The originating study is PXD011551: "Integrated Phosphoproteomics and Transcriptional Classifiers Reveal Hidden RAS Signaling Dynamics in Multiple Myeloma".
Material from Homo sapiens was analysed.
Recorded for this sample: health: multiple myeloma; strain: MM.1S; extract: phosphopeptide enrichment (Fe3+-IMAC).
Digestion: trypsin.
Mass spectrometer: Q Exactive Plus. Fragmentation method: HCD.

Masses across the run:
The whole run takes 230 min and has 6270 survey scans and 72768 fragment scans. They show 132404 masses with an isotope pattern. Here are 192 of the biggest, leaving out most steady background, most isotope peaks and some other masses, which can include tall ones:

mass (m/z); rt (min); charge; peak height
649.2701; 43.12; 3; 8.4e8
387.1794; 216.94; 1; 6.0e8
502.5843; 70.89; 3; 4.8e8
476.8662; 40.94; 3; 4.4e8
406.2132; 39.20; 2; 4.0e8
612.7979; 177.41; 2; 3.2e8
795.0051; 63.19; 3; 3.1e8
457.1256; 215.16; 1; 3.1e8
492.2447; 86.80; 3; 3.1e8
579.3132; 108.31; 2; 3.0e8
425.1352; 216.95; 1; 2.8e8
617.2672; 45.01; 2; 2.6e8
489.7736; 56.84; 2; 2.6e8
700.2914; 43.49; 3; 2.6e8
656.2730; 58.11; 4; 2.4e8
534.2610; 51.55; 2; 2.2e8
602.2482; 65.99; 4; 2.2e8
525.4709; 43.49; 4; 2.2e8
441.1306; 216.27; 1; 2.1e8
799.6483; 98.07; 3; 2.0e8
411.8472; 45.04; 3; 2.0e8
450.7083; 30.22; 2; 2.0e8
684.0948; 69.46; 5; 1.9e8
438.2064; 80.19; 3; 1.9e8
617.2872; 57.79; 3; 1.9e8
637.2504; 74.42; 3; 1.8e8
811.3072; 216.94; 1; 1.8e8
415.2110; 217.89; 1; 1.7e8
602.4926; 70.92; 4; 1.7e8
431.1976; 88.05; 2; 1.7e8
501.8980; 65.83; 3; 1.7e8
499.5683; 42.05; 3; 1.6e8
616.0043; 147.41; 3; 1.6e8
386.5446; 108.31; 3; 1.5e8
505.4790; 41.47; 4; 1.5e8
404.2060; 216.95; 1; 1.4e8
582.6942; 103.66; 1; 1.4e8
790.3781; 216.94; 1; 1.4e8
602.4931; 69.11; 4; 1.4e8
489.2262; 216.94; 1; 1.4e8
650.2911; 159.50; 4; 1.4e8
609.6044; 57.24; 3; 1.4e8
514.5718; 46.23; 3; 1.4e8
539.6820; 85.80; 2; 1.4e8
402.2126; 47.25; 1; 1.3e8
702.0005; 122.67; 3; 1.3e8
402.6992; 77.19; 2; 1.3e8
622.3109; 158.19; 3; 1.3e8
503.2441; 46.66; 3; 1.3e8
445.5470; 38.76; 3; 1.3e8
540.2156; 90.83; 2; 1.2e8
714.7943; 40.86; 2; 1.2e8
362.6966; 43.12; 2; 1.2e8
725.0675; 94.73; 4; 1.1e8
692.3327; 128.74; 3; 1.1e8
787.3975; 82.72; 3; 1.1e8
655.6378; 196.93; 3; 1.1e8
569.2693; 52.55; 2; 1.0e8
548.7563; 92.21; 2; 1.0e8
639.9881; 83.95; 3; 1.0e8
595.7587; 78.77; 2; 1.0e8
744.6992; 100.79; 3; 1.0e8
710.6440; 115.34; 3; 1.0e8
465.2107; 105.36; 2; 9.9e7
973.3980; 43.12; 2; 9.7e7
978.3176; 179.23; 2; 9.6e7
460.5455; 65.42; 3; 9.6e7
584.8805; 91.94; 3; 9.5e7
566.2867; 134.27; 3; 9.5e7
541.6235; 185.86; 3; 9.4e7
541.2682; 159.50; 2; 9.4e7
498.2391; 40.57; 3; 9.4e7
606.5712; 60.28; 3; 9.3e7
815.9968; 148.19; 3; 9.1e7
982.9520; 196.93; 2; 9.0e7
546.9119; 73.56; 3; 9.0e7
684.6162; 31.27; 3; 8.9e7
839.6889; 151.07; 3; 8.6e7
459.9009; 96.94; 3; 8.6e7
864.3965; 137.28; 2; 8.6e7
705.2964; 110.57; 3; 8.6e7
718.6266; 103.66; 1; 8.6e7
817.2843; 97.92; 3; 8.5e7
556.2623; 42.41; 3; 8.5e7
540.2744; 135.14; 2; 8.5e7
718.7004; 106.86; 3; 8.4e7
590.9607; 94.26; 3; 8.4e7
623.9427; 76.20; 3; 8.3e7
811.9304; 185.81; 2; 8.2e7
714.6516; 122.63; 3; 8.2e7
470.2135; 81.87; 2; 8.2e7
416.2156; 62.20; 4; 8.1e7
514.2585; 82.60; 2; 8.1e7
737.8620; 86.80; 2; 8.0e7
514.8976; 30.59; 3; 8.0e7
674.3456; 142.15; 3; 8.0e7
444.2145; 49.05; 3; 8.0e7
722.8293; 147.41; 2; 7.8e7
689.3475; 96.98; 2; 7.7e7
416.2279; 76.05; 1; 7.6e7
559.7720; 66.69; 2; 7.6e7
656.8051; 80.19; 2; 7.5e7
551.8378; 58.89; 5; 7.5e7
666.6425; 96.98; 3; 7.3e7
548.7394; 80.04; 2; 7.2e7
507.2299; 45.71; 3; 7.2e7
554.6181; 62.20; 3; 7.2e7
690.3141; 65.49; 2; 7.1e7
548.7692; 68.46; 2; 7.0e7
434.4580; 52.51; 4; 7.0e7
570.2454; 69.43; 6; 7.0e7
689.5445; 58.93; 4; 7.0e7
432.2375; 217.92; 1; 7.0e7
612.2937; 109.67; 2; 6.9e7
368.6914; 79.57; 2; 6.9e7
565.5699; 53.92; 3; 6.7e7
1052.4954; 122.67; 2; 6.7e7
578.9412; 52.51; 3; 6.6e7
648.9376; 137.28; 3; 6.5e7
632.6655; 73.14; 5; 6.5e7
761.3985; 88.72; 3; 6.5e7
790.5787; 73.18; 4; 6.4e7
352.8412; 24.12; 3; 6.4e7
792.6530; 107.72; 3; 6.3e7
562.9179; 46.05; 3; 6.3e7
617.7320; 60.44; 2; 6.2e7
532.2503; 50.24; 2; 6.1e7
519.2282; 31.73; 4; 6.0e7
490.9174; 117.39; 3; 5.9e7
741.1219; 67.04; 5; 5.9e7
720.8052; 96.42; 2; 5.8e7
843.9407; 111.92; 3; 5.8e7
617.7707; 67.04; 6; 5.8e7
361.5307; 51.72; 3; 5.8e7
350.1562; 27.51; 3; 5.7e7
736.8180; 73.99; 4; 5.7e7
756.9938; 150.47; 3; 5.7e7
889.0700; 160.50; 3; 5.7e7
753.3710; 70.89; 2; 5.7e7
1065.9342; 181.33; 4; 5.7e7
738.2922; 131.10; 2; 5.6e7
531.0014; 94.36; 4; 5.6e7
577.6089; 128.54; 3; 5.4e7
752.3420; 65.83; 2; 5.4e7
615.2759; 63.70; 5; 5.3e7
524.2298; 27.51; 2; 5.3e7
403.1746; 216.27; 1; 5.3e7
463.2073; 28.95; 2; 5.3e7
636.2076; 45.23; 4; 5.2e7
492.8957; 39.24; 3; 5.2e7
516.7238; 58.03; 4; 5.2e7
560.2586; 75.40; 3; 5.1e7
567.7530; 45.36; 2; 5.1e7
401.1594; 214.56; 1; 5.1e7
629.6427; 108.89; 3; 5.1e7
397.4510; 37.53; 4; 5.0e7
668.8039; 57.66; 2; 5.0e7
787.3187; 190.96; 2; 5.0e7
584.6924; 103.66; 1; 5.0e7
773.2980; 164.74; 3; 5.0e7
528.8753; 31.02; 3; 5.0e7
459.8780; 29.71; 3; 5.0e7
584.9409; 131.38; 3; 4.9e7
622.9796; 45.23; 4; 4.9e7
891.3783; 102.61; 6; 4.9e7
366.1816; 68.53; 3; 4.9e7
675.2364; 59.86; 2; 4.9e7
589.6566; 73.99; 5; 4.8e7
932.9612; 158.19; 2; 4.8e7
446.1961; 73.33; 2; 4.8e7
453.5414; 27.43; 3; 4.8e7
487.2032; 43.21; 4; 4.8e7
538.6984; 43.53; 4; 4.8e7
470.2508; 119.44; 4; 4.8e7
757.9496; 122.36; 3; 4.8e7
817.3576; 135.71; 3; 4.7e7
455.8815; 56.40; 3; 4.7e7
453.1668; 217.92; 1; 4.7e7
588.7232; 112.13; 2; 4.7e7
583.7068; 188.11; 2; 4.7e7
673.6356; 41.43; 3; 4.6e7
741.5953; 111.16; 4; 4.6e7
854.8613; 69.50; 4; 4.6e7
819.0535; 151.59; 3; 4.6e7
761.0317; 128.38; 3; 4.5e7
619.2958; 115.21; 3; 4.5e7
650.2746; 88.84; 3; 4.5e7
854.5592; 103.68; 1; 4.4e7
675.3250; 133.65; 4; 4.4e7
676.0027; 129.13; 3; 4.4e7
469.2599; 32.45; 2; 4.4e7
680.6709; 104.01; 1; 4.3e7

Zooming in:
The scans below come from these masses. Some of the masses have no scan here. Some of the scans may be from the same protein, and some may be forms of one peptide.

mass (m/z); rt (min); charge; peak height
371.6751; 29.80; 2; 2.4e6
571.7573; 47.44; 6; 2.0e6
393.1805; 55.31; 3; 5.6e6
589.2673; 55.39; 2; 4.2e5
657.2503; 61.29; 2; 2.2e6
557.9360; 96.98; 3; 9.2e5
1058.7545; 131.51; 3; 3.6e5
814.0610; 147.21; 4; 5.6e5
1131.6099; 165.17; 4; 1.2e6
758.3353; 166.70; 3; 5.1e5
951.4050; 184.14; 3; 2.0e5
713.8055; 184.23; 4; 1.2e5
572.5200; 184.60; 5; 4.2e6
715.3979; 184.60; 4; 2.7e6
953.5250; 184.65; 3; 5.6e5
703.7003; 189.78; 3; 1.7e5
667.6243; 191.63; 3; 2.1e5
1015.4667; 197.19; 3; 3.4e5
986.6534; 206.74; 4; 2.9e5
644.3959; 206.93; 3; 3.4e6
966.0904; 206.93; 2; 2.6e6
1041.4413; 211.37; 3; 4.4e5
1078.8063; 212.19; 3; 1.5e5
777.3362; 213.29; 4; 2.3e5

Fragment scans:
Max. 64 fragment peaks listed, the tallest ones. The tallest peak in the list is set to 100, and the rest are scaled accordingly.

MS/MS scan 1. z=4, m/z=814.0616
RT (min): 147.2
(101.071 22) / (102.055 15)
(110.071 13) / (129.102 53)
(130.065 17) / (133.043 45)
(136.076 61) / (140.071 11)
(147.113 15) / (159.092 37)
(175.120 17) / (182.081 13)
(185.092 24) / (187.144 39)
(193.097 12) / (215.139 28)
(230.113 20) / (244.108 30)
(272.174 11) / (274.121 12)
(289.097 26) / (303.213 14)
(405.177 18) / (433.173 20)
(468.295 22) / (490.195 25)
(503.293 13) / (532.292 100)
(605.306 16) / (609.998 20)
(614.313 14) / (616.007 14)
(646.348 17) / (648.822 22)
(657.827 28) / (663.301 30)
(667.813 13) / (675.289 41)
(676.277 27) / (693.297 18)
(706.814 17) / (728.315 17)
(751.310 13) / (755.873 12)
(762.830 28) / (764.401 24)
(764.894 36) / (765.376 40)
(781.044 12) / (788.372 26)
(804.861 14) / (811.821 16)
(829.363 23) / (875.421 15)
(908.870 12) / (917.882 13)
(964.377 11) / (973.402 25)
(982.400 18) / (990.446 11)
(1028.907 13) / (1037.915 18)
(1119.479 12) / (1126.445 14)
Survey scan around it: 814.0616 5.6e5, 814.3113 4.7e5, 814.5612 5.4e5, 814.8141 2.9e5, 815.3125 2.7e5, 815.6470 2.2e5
Ion assignments: y1 147.113; y2 303.213; y4 503.293; y7 875.421; y8 990.446; y9 1119.479; y11++ 667.813; y12++ 751.310; b2 230.113; b6 693.297; y1-H2O 129.102; b4-NH3 433.173; b5-NH3 490.195; b6-H2O 675.289; b6-NH3 676.277; b7-H2O 788.372; a1 101.071; imm E 102.055; imm C(cam) 133.043; imm Y 136.076; imm W 159.092
Rank 1: QTGYGWIC[+57.0215]QEC[+57.0215]DS[+79.9663]SS[+79.9663]SKEDENEAERK
Conf.: 35%
Could also be: QTGYGWIC[+57.0215]QEC[+57.0215]DSS[+79.9663]S[+79.9663]SKEDENEAERK (25%); QTGYGWIC[+57.0215]QEC[+57.0215]DS[+79.9663]S[+79.9663]SSKEDENEAERK (15%); QTGYGWIC[+57.0215]QEC[+57.0215]DS[+79.9663]SSS[+79.9663]KEDENEAERK (10%); something unlisted (15%)
Positional isomers that this scan does not fully resolve.
Source protein: PHD finger protein 14 (PHF14, O94880), if the peptide is right

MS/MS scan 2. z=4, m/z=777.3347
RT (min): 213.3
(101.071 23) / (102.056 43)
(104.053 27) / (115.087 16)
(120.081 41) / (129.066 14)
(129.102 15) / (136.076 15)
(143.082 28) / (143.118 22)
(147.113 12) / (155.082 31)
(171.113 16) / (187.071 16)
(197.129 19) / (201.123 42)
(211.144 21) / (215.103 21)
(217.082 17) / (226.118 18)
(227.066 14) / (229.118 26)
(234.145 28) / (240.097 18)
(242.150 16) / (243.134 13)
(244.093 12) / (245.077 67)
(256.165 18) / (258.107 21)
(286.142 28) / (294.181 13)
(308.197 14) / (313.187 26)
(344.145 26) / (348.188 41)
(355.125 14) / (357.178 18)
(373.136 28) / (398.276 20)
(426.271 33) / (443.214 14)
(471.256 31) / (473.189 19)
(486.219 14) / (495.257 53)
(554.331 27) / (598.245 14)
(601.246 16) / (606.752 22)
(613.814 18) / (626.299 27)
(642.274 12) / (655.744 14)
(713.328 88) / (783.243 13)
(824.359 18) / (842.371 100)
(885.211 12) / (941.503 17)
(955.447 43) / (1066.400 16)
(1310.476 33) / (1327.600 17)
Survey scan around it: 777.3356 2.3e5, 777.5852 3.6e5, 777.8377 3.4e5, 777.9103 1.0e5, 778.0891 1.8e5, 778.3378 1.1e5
Ion assignments: y1 147.113; y2 234.145; y3 348.188; y4 495.257; y5 626.299; y6 713.328; y7 842.371; y8 955.447; b2 143.082; b3 256.165; b4 313.187; b5 426.271; b6 554.331; b10 1066.400; b12 1310.476; y1-H2O 129.102; y7-H2O 824.359; a2 115.087; a5 398.276; int. LG-CO 143.118; int. LG 171.113; int. DA 187.071; int. DI-CO 201.123; int. VD 215.103; int. ES 217.082; int. DE-H2O 227.066; int. DI 229.118; int. EQ-H2O 240.097; int. LQ 242.150; int. IE 243.134; int. QD 244.093; int. DE 245.077; int. EQ 258.107; int. AVD 286.142; int. DID 344.145; int. DEQ-H2O 355.125; int. LQD 357.178; int. DEQ 373.136; int. VDID 443.214; int. DIDE 473.189; int. IDEQ 486.219; imm Q 101.071; imm E 102.056; imm M 104.053; imm F 120.081
Rank 1: AALGLQDS[+79.9663]DDEDAAVDIDEQIESMFNSK
Conf.: 99%
Source protein: Probable ATP-dependent RNA helicase DDX46 (DDX46, Q7L014)

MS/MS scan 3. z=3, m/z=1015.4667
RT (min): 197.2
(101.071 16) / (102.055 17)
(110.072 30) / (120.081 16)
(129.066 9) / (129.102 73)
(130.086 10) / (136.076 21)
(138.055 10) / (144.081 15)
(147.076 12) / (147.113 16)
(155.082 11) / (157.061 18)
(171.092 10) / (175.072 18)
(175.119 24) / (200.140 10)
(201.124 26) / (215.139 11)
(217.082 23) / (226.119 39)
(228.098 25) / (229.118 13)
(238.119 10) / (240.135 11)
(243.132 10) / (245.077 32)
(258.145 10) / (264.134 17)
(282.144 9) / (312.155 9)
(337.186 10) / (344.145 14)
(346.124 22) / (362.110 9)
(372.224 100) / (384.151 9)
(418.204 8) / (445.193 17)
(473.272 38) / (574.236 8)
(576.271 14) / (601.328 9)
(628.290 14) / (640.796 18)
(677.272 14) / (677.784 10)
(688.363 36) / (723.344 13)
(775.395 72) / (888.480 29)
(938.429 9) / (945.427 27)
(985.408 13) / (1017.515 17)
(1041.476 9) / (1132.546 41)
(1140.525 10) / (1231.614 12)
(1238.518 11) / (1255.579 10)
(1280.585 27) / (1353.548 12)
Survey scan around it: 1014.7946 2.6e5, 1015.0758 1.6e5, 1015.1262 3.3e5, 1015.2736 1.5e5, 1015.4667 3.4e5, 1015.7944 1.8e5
Ion assignments: no ion series assigned
Rank 1: unknown

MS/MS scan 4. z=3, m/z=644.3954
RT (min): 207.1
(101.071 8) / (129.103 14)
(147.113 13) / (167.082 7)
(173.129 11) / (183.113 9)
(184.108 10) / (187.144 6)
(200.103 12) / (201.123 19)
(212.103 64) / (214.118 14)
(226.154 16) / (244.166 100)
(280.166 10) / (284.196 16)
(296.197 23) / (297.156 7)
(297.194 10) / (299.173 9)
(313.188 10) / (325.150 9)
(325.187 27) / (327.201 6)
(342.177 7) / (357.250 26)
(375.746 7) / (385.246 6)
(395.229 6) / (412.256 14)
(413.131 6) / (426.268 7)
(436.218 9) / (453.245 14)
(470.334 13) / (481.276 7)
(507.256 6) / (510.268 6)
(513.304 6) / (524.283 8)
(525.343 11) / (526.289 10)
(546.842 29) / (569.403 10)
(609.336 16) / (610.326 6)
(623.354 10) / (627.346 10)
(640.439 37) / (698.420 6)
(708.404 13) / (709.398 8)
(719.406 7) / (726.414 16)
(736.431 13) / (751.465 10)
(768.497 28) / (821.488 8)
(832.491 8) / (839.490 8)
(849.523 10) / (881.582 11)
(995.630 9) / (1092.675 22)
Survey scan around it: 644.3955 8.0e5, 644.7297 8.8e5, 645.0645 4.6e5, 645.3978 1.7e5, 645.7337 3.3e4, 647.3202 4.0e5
Ion assignments: y1 147.113; y2 244.166; y3 357.250; y4 470.334; y5 569.403; y6 640.439; y7 768.497; y8 881.582; y9 995.630; y10 1092.675; y10++ 546.842; b2 201.123; b4 385.246; b5 513.304; b7 627.346; b8 726.414; b9 839.490; y1-H2O 129.103; y2-H2O 226.154; y7-NH3 751.465; b2-H2O 183.113; b3-H2O 296.197; b7-H2O 609.336; b7-NH3 610.326; b8-H2O 708.404; b9-H2O 821.488; a2 173.129; a8 698.420; int. PN-CO 184.108; int. AQ 200.103; int. PN 212.103; int. GGV 214.118; int. AVL 284.196; int. QAV 299.173; int. IAQ 313.188; int. LPN 325.187; int. GGVL 327.201; int. QGGV 342.177; int. IQAV 412.256; int. PNIQ 453.245; int. PNIQA 524.283; int. PNIQAV 623.354; imm Q 101.071
Rank 1: VTIAQGGVLPNIQAVLLPK
Conf.: 99%
Source protein: Histone H2A type 1-B/E (H2AC4, P04908) (or a close relative)

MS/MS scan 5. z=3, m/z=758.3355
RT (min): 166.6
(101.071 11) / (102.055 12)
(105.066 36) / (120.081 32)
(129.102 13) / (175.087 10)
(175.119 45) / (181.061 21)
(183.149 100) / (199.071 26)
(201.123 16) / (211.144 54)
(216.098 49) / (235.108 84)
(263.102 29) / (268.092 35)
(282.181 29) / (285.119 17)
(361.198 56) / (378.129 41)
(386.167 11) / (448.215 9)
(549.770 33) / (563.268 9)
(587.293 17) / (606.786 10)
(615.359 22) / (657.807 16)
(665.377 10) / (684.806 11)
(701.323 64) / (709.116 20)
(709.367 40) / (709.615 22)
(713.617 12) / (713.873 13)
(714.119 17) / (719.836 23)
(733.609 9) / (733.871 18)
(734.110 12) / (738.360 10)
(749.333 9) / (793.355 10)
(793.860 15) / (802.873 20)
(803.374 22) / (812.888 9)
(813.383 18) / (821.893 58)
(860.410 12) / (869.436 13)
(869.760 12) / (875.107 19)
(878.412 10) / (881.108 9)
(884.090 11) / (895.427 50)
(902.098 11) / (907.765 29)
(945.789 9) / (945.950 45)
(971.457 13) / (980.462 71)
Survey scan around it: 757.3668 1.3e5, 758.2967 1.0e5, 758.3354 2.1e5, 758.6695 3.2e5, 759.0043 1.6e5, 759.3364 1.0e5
Ion assignments: y1 175.119; y2 361.198; y4 587.293; y8++ 549.770; y10++ 657.807; y11++ 701.323; y13++ 821.893; y14++ 895.427; y15++ 945.950; b2 216.098; y13-H2O++ 812.888; y13-NH3++ 813.383; y16-H3PO4++ 980.462; b2-NH3 199.071; b3-H3PO4 285.119; b4-H3PO4 386.167; imm Q 101.071; imm E 102.055; imm F 120.081
Rank 1: SQS[+79.9663]TFQLSSEPEREPEWR
Conf.: 98%
Source protein: Protein Shroom3 (SHROOM3, Q8TF72)

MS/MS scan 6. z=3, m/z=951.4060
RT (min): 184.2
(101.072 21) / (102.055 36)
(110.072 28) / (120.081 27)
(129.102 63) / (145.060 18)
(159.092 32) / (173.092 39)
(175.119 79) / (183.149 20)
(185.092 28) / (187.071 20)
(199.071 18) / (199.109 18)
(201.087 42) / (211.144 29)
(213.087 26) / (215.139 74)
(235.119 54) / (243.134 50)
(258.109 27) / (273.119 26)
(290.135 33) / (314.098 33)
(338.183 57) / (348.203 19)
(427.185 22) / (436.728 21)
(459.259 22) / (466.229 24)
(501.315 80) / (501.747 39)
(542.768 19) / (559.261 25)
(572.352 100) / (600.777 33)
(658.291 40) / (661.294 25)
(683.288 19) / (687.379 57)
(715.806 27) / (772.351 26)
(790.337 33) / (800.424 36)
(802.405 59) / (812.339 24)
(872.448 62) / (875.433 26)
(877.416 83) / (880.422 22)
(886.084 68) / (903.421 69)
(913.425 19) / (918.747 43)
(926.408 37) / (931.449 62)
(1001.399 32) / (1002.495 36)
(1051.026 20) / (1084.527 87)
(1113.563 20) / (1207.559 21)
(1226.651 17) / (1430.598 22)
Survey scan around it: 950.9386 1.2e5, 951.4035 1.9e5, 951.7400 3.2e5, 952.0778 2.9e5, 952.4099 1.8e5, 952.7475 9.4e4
Ion assignments: y1 175.119; y4 501.315; y5 572.352; y6 687.379; y7 802.405; y8 931.449; y8++ 466.229; y9 1002.495; y9++ 501.747; y10++ 559.261; y16++ 926.408; b2 243.134; b8 1001.399; y11-H3PO4++ 600.777; y12-H3PO4++ 658.291; y13-H3PO4 1430.598; y13-H3PO4++ 715.806; y14-H3PO4++ 772.351; y14-H2O++ 812.339; y16-H3PO4++ 877.416; b4-H3PO4 427.185; b7-H3PO4 790.337; b8-H3PO4 903.421; b10-H3PO4 1113.563; b11-H3PO4 1226.651; a2 215.139; precursor-H3PO4+++ 918.747; int. AE-CO 173.092; int. IP-CO 183.149; int. DA 187.071; int. PT 199.109; int. AE 201.087; int. IP 211.144; int. PH 235.119; int. PHI 348.203; imm E 102.055; imm H 110.072
Rank 1: IEDS[+79.9663]EPHIPLIDDT[+79.9663]DAEDDAPTKR
Conf.: 99%
Source protein: Plasma membrane calcium-transporting ATPase 1 (ATP2B1, P20020)

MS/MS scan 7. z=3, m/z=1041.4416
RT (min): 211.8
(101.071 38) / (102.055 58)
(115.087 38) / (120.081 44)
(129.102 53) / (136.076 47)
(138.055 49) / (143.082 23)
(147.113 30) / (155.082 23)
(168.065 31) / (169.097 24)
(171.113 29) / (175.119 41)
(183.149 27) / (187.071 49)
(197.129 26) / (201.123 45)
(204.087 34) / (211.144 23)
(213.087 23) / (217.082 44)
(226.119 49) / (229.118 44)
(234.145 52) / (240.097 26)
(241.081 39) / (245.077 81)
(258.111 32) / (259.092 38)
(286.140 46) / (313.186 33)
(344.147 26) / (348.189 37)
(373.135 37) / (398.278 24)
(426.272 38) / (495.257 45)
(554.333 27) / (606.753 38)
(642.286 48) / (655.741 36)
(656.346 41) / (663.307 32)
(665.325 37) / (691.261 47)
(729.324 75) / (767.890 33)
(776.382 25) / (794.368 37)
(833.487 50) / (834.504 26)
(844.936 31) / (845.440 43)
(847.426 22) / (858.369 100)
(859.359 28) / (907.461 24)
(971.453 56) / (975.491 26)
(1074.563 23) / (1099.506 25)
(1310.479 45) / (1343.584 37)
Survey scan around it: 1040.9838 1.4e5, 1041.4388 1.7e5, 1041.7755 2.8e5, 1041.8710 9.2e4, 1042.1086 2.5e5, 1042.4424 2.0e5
Compared with scan 2, this peptide measures about 15.99 Da heavier. The peaks in common include scan 2's b4, b5, b6, b12, y1, y2, y3 and y4. Moved by the same mass: scan 2's y5 to 642.286, y6 to 729.324, y7 to 858.369, y8 to 971.453.
Ion assignments: y1 147.113; y2 234.145; y3 348.189; y4 495.257; y5 642.286; y6 729.324; y7 858.369; y8 971.453; y9 1099.506; y11 1343.584; b2 143.082; b4 313.186; b5 426.272; b6 554.333; b12 1310.479; y1-H2O 129.102; y6-CH4SO 665.325; y7-CH4SO 794.368; a2 115.087; a5 398.278; int. DAA 258.111; int. AVD 286.140; int. DID 344.147; int. DEQ 373.135; imm Q 101.071; imm E 102.055; imm F 120.081
Rank 1: AALGLQDS[+79.9663]DDEDAAVDIDEQIESM[+15.9949]FNSK
Conf.: 99%
Source protein: Probable ATP-dependent RNA helicase DDX46 (DDX46, Q7L014)

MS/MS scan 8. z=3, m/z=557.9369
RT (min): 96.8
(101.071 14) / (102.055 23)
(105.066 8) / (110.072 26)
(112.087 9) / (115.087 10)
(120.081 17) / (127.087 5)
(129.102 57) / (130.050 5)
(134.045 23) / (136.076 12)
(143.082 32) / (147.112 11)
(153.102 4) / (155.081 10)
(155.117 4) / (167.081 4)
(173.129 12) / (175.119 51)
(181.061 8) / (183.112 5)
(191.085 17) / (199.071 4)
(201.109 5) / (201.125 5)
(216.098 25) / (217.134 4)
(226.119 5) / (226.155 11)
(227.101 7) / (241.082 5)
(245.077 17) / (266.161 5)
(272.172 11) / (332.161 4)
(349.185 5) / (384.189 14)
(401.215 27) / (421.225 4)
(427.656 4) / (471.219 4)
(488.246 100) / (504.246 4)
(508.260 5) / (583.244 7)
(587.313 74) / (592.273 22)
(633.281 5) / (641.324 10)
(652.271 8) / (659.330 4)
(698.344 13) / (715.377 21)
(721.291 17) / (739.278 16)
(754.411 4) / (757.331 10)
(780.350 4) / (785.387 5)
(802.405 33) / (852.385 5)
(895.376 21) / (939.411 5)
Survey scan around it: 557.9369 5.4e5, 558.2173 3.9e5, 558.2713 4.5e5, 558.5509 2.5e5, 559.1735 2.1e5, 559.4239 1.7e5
Ion assignments: y1 175.119; y3 401.215; y3++ 201.109; y4 488.246; y5 587.313; y6 715.377; y7 802.405; b5 583.244; y3-NH3 384.189; y4-NH3 471.219; y6-NH3 698.344; y6-H2O++ 349.185; b6-H2O 652.271; b7-H3PO4 659.330; b8-H2O 852.385; b9-H2O 939.411; int. SI-CO 173.129; int. SI-H2O 183.112; int. SI 201.125; int. SQ 216.098; int. PE 227.101; imm Q 101.071; imm E 102.055; imm R-NH3 112.087
Rank 1: KTSS[+79.9663]VSSISQVSPER
Conf.: 35%
Could also be: KTS[+79.9663]SVSSISQVSPER (35%); KT[+79.9663]SSVSSISQVSPER (15%); KTSSVS[+79.9663]SISQVSPER (5%)
Positional isomers that this scan does not fully resolve.
Source protein: Phosphatidylinositol 4-kinase alpha (PI4KA, P42356)

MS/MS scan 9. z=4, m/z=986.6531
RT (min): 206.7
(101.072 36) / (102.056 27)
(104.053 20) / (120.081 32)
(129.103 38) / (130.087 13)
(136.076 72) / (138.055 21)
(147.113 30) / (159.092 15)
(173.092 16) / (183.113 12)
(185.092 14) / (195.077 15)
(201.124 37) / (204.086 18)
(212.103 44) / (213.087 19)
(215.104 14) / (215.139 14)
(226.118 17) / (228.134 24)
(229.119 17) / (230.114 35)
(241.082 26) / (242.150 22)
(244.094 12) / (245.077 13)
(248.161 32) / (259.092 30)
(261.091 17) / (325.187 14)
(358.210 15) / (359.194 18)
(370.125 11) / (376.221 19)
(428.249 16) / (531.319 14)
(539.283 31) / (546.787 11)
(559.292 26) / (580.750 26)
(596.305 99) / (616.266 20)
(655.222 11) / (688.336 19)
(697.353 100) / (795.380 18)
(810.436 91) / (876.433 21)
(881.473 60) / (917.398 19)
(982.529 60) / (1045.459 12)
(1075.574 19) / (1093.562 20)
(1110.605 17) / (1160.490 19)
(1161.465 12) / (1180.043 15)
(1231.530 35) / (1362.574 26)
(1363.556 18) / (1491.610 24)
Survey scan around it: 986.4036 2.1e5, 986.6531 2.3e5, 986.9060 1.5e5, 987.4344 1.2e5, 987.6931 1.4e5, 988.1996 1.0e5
Ion assignments: y1 147.113; y2 248.161; y3 376.221; y4 539.283; y5 596.305; y6 697.353; y7 810.436; y8 881.473; y9 982.529; b4 428.249; b5 559.292; b6 688.336; b8 917.398; b9 1045.459; b10 1160.490; b10++ 580.750; b11 1231.530; b11++ 616.266; b12 1362.574; b13 1491.610; y1-H2O 129.103; y1-NH3 130.087; y3-H2O 358.210; y3-NH3 359.194; y10-NH3 1093.562; y10-H2O++ 546.787; int. TA 173.092; int. EV-CO 201.124; int. QT-H2O 212.103; int. VD 215.104; int. LT 215.139; int. EV 229.119; int. QT 230.114; int. EE-H2O 241.082; int. LQ 242.150; int. EN 244.094; int. EE 259.092; int. ME 261.091; imm Q 101.072; imm E 102.056; imm M 104.053; imm Y 136.076
Rank 1: KGELMENDQDAMEYS[+79.9663]S[+79.9663]EEEEVDLQTALTGYQTK via the M+2 peak
Conf.: 55%
Could also be: KGELMENDQDAMEY[+79.9663]S[+79.9663]SEEEEVDLQTALTGYQTK via the M+2 peak (20%); KGELMENDQDAMEY[+79.9663]SS[+79.9663]EEEEVDLQTALTGYQTK via the M+2 peak (20%)
Positional isomers that this scan does not fully resolve.
Source protein: Probable ATP-dependent RNA helicase DDX46 (DDX46, Q7L014)

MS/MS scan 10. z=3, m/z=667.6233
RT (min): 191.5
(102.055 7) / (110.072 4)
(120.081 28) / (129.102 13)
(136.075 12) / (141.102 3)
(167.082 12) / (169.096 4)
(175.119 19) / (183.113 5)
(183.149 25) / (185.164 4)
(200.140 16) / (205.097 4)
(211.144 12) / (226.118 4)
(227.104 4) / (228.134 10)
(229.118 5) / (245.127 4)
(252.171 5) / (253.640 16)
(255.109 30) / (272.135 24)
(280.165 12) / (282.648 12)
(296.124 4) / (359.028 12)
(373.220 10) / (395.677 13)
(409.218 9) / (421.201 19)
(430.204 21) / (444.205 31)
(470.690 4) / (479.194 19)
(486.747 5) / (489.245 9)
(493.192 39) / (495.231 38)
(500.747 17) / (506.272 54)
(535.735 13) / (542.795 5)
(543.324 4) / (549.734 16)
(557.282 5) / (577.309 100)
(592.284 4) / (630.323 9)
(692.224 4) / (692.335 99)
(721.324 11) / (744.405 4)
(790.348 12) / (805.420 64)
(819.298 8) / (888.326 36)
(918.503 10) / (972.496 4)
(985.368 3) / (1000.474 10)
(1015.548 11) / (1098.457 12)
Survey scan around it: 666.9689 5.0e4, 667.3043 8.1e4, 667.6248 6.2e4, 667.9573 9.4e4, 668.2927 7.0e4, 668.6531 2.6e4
Ion assignments: y1 175.119; y3 409.218; y4 506.272; y4++ 253.640; y5 577.309; y6 692.335; y7 805.420; y8 918.503; y9 1015.548; b2 272.135; b7 819.298; y2-NH3 245.127; y4-NH3 489.245; y10-H3PO4++ 542.795; b2-NH3 255.109; b4-NH3++ 205.097; b5-H3PO4 495.231; b6-H3PO4 592.284; b7-H3PO4 721.324; b8-H3PO4 888.326; b9-H3PO4 985.368; b9-H3PO4++ 493.192; b10-H3PO4 1098.457; b10-H3PO4++ 549.734; int. AP-CO 141.102; int. AP 169.096; int. PL-CO 183.149; int. PL 211.144; int. PE 227.104; int. LD 229.118; imm E 102.055; imm F 120.081
Rank 1: DRPGS[+79.9663]PES[+79.9663]PLLDAPFSR
Conf.: 99%
Source protein: Protein Shroom3 (SHROOM3, Q8TF72)

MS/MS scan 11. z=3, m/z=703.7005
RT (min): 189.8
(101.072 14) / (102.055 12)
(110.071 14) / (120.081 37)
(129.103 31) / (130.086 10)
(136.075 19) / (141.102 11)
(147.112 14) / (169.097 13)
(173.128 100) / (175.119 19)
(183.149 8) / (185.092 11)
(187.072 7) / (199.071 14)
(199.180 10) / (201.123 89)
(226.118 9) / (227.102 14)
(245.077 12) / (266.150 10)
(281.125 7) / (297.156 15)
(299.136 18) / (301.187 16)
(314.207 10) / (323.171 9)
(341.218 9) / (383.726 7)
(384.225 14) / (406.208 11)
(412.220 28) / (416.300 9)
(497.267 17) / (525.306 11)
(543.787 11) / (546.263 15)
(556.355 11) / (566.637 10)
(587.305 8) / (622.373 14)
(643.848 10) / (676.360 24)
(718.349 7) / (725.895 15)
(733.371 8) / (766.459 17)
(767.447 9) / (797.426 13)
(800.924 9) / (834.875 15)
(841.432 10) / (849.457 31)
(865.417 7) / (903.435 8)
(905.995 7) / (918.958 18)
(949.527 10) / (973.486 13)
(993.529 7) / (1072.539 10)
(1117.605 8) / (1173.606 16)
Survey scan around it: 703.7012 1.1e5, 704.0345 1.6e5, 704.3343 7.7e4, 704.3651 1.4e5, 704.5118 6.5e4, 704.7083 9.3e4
Ion assignments: y1 175.119; y3 416.300; b2 201.123; b3 314.207; y5-H3PO4 556.355; y8-H3PO4 973.486; y9-H3PO4 1072.539; y10-H3PO4 1173.606; y10-H3PO4++ 587.305; y11-H3PO4++ 643.848; y14-H3PO4++ 800.924; y15-H3PO4++ 849.457; y16-H3PO4++ 905.995; a2 173.128; int. PSN-H2O 281.125; int. PSN 299.136; int. NLL 341.218; int. LPSN 412.220; int. PSNLL 525.306; imm Q 101.072; imm E 102.055
Rank 1: SILPSNLLTVC[+57.0215]QEGT[+79.9663]LKR
Conf.: 99%
Source protein: Phosphatidylinositol 4-kinase alpha (PI4KA, P42356)

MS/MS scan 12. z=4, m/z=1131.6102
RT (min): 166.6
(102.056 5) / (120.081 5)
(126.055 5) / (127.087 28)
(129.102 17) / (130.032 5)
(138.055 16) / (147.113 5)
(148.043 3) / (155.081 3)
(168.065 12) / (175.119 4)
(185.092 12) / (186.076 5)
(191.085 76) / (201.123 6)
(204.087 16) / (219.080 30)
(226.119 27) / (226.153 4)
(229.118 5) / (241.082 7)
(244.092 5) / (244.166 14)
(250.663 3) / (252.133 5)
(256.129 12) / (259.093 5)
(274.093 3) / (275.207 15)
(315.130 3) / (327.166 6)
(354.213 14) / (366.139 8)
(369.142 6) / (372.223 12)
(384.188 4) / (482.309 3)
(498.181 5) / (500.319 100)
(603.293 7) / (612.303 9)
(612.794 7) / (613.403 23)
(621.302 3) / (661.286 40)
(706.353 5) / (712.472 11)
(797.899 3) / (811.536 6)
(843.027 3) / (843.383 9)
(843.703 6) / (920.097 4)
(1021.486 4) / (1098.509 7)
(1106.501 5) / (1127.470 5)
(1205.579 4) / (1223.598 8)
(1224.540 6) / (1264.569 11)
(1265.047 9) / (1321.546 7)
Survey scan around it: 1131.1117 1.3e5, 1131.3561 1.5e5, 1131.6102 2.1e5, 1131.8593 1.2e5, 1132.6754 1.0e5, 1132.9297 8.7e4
Ion assignments: no ion series assigned
Rank 1: no confident match

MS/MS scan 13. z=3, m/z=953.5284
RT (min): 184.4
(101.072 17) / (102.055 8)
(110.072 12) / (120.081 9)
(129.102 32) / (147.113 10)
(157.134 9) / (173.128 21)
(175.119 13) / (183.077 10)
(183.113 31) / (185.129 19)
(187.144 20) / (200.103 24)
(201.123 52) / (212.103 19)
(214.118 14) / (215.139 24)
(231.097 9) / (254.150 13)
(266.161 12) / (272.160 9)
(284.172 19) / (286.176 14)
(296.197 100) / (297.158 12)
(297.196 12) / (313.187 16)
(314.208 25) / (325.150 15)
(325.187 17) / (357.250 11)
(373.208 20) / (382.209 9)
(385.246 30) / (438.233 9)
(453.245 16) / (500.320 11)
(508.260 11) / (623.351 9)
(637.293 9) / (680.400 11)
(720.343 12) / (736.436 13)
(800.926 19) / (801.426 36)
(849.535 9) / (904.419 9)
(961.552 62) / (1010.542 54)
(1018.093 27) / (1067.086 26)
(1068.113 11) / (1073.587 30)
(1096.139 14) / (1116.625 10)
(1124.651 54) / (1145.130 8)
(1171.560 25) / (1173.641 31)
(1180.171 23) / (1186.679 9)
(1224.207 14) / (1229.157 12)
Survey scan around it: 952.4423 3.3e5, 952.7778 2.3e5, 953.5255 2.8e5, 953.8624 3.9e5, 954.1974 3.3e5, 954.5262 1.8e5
Relative to scan 4, this peptide measures about 927.40 Da heavier. The peaks in common include scan 4's b2, b4 and y1. Shifted by that mass, divided by the ion's charge: that scan's y2 to 1171.560 (y9 here), y10++ to 1010.542 (y17++ here).
Ion assignments: y1 147.113; y2 284.172; y4 508.260; y9 1171.560; y17++ 1010.542; y18++ 1067.086; y19++ 1116.625; y20++ 1145.130; y21++ 1173.641; b2 201.123; b3 314.208; b4 385.246; y1-H2O 129.102; y2-H2O 266.161; y6-H3PO4 720.343; y9-H3PO4 1073.587; y10-H3PO4 1186.679; y17-H3PO4++ 961.552; y18-H3PO4++ 1018.093; y20-H3PO4++ 1096.139; y21-H3PO4++ 1124.651; y22-NH3++ 1229.157; y23-H3PO4++ 1224.207; b2-H2O 183.113; b3-H2O 296.197; a2 173.128; a4 357.250; int. IA-CO 157.134; int. IA 185.129; int. TI-CO 187.144; int. AQ 200.103; int. PN 212.103; int. GGV 214.118; int. TI 215.139; int. TIA 286.176; int. IAQ 313.187; int. LPN 325.187; int. PNIQ 453.245; int. PNIQAV 623.351; imm Q 101.072; imm E 102.055; imm H 110.072
Rank 1: VTIAQGGVLPNIQAVLLPKKT[+79.9663]ESHHK
Conf.: 85%
Could also be: VTIAQGGVLPNIQAVLLPKKTES[+79.9663]HHK (10%)
Positional isomers that this scan does not fully resolve.
Source protein: Histone H2A type 1-B/E (H2AC4, P04908) (or a close relative)

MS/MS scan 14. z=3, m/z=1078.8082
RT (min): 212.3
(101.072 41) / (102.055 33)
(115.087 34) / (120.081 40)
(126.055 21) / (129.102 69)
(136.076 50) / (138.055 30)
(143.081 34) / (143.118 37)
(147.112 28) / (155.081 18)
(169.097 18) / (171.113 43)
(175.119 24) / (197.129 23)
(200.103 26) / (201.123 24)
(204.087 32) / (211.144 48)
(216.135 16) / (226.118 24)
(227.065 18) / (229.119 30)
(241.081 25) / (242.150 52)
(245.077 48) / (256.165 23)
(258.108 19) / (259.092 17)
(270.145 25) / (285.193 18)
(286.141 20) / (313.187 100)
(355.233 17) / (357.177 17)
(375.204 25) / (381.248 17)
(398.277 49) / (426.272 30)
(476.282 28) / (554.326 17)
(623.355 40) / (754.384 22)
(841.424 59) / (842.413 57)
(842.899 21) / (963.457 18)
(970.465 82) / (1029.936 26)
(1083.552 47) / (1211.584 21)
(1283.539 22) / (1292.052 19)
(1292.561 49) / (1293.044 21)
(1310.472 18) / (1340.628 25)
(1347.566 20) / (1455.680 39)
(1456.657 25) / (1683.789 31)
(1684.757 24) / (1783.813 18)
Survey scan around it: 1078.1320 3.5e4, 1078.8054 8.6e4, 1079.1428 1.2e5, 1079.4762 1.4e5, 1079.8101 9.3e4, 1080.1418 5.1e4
Against scan 2, this peptide measures about 128.09 Da heavier. Recurring here: that scan's b2, b3, b4, b5, b6, b12 and y1. Moved by the same mass: scan 2's y3 to 476.282 (y4 here), y4 to 623.355 (y5 here), y5 to 754.384 (y6 here), y6 to 841.424 (y7 here), y7 to 970.465 (y8 here).
Ion assignments: y1 147.112; y4 476.282; y5 623.355; y6 754.384; y7 841.424; y8 970.465; y9 1083.552; y12 1455.680; y14 1683.789; y22++ 1283.539; b2 143.081; b3 256.165; b4 313.187; b5 426.272; b6 554.326; b12 1310.472; y1-H2O 129.102; y23-H3PO4++ 1292.052; a2 115.087; a4 285.193; a5 398.277; int. ALG 242.150; int. DAA 258.108; int. AVD 286.141; int. ALGL 355.233; int. LQD 357.177; imm Q 101.072; imm E 102.055; imm F 120.081; y23-H3PO4++ iso1 1292.561
Rank 1: AALGLQDS[+79.9663]DDEDAAVDIDEQIESMFNSKK
Conf.: 99%
Source protein: Probable ATP-dependent RNA helicase DDX46 (DDX46, Q7L014)

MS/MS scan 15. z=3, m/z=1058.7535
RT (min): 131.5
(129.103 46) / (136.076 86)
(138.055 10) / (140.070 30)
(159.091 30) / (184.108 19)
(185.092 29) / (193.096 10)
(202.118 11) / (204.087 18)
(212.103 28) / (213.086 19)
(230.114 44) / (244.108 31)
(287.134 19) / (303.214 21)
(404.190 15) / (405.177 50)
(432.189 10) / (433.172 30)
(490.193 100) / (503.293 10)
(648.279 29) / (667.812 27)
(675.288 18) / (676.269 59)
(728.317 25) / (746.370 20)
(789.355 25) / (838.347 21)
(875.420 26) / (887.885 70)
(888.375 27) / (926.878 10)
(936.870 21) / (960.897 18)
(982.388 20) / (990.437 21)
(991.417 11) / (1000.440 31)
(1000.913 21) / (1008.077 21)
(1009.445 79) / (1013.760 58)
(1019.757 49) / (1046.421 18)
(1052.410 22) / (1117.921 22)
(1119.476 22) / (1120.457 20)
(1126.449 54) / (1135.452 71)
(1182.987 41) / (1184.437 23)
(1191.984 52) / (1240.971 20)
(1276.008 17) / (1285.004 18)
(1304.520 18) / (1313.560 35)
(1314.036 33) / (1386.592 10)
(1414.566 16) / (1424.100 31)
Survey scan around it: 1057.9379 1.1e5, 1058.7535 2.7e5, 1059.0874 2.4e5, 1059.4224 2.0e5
Ion assignments: y2 303.214; y4 503.293; y6 746.370; y7 875.420; y8 990.437; y9 1119.476; y11++ 667.812; y14++ 838.347; y19++ 1184.437; y20++ 1240.971; b2 230.114; b3 287.134; y1-H2O 129.103; y16-H3PO4++ 926.878; y17-H3PO4++ 991.417; y19-H3PO4++ 1135.452; y20-H3PO4++ 1191.984; y22-H3PO4++ 1313.560; b2-H2O 212.103; b2-NH3 213.086; b4-H2O 432.189; b4-NH3 433.172; b5-NH3 490.193; b6-H2O 675.288; b6-NH3 676.269; b7-NH3 789.355; a2 202.118; precursor-H2O+++ 1052.410; int. GW 244.108; imm Y 136.076; imm W 159.091
Rank 1: QTGYGWIC[+57.0215]QEC[+57.0215]DS[+79.9663]SSSKEDENEAERK via the M+1 peak
Conf.: 45%
Could also be: QTGYGWIC[+57.0215]QEC[+57.0215]DSSS[+79.9663]SKEDENEAERK via the M+1 peak (25%); QTGYGWIC[+57.0215]QEC[+57.0215]DSS[+79.9663]SSKEDENEAERK via the M+1 peak (25%); QTGYGWIC[+57.0215]QEC[+57.0215]DSSSS[+79.9663]KEDENEAERK via the M+1 peak (5%)
Positional isomers that this scan does not fully resolve.
Source protein: PHD finger protein 14 (PHF14, O94880)

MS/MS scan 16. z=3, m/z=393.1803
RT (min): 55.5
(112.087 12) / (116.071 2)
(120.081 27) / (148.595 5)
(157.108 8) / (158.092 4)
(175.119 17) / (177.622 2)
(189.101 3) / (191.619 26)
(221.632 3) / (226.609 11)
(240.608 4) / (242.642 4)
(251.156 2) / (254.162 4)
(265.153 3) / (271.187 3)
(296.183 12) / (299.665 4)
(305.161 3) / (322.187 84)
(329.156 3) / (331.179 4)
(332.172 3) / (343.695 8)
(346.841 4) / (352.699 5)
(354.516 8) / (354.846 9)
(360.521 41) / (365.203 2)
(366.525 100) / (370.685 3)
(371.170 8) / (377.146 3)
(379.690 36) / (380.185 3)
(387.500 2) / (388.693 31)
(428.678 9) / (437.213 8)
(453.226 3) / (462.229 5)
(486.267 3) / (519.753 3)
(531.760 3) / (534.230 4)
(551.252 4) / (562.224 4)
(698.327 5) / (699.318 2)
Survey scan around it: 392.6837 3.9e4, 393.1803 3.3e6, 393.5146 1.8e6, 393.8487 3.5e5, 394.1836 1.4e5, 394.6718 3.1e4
Ion assignments: y1 175.119; y2 322.187; y3 437.213; y4 551.252; y5 698.327; b2++ 157.108; b3++ 240.608; b6++ 428.678; y1-NH3 158.092; y2-NH3 305.161; y4-NH3 534.230; y7-H3PO4++ 462.229; b2-NH3 296.183; b2-NH3++ 148.595; b3-H3PO4++ 191.619; b4-H3PO4++ 265.153; b6-H3PO4++ 379.690; b7-H3PO4++ 453.226; precursor-H3PO4+++ 360.521; precursor-NH3+++ 387.500; int. FND 377.146; imm R-NH3 112.087; imm F 120.081
Rank 1: RRS[+79.9663]FNDFR
Conf.: 99%
Source protein: Phosphatidylinositol 4-kinase alpha (PI4KA, P42356)

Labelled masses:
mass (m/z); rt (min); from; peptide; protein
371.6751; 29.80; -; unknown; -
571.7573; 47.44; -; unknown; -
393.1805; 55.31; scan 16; RRS[+79.9663]FNDFR; PI4KA
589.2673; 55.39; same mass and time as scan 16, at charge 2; RRS[+79.9663]FNDFR; PI4KA
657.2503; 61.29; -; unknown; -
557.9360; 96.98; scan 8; KTSS[+79.9663]VSSISQVSPER (site uncertain); PI4KA
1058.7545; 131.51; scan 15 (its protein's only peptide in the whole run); QTGYGWIC[+57.0215]QEC[+57.0215]DS[+79.9663]SSSKEDENEAERK via the M+1 peak (site uncertain); PHF14 (rests on one peptide)
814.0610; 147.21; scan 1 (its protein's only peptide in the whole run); QTGYGWIC[+57.0215]QEC[+57.0215]DS[+79.9663]SS[+79.9663]SKEDENEAERK (only a guess); PHF14, if the peptide is right (rests on one peptide)
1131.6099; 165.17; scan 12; unknown; -
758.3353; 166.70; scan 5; SQS[+79.9663]TFQLSSEPEREPEWR; SHROOM3
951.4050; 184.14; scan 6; IEDS[+79.9663]EPHIPLIDDT[+79.9663]DAEDDAPTKR; ATP2B1
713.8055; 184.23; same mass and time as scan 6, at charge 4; IEDS[+79.9663]EPHIPLIDDT[+79.9663]DAEDDAPTKR; ATP2B1
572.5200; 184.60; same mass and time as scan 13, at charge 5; VTIAQGGVLPNIQAVLLPKKT[+79.9663]ESHHK (site uncertain); H2AC4 (or a close relative)
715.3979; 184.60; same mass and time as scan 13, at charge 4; VTIAQGGVLPNIQAVLLPKKT[+79.9663]ESHHK (site uncertain); H2AC4 (or a close relative)
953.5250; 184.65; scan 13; VTIAQGGVLPNIQAVLLPKKT[+79.9663]ESHHK (site uncertain); H2AC4 (or a close relative)
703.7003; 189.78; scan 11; SILPSNLLTVC[+57.0215]QEGT[+79.9663]LKR; PI4KA
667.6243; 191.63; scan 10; DRPGS[+79.9663]PES[+79.9663]PLLDAPFSR; SHROOM3
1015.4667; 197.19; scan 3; unknown; -
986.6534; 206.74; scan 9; KGELMENDQDAMEYS[+79.9663]S[+79.9663]EEEEVDLQTALTGYQTK via the M+2 peak (site uncertain); DDX46
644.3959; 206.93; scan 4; VTIAQGGVLPNIQAVLLPK; H2AC4 (or a close relative)
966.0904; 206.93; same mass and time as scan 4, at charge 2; VTIAQGGVLPNIQAVLLPK; H2AC4 (or a close relative)
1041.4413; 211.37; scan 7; AALGLQDS[+79.9663]DDEDAAVDIDEQIESM[+15.9949]FNSK; DDX46
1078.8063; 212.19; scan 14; AALGLQDS[+79.9663]DDEDAAVDIDEQIESMFNSKK; DDX46
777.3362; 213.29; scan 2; AALGLQDS[+79.9663]DDEDAAVDIDEQIESMFNSK; DDX46

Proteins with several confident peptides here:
- Scans 2, 7, 9 and 14: 3 peptides of Probable ATP-dependent RNA helicase DDX46 (DDX46, Q7L014). These scans cover residues 281-313 and 797-825 of its 1031 residues.
- Scans 4 and 13: 2 peptides of Histone H2A type 1-B/E (H2AC4, P04908). These scans cover residues 101-126 of its 130 residues. Each could also come from a close relative.
- Scans 5 and 10: 2 peptides of Protein Shroom3 (SHROOM3, Q8TF72). These scans cover residues 888-922 of its 1996 residues.
- Scans 8, 11 and 16: 3 peptides of Phosphatidylinositol 4-kinase alpha (PI4KA, P42356). These scans cover residues 228-268 of its 2102 residues.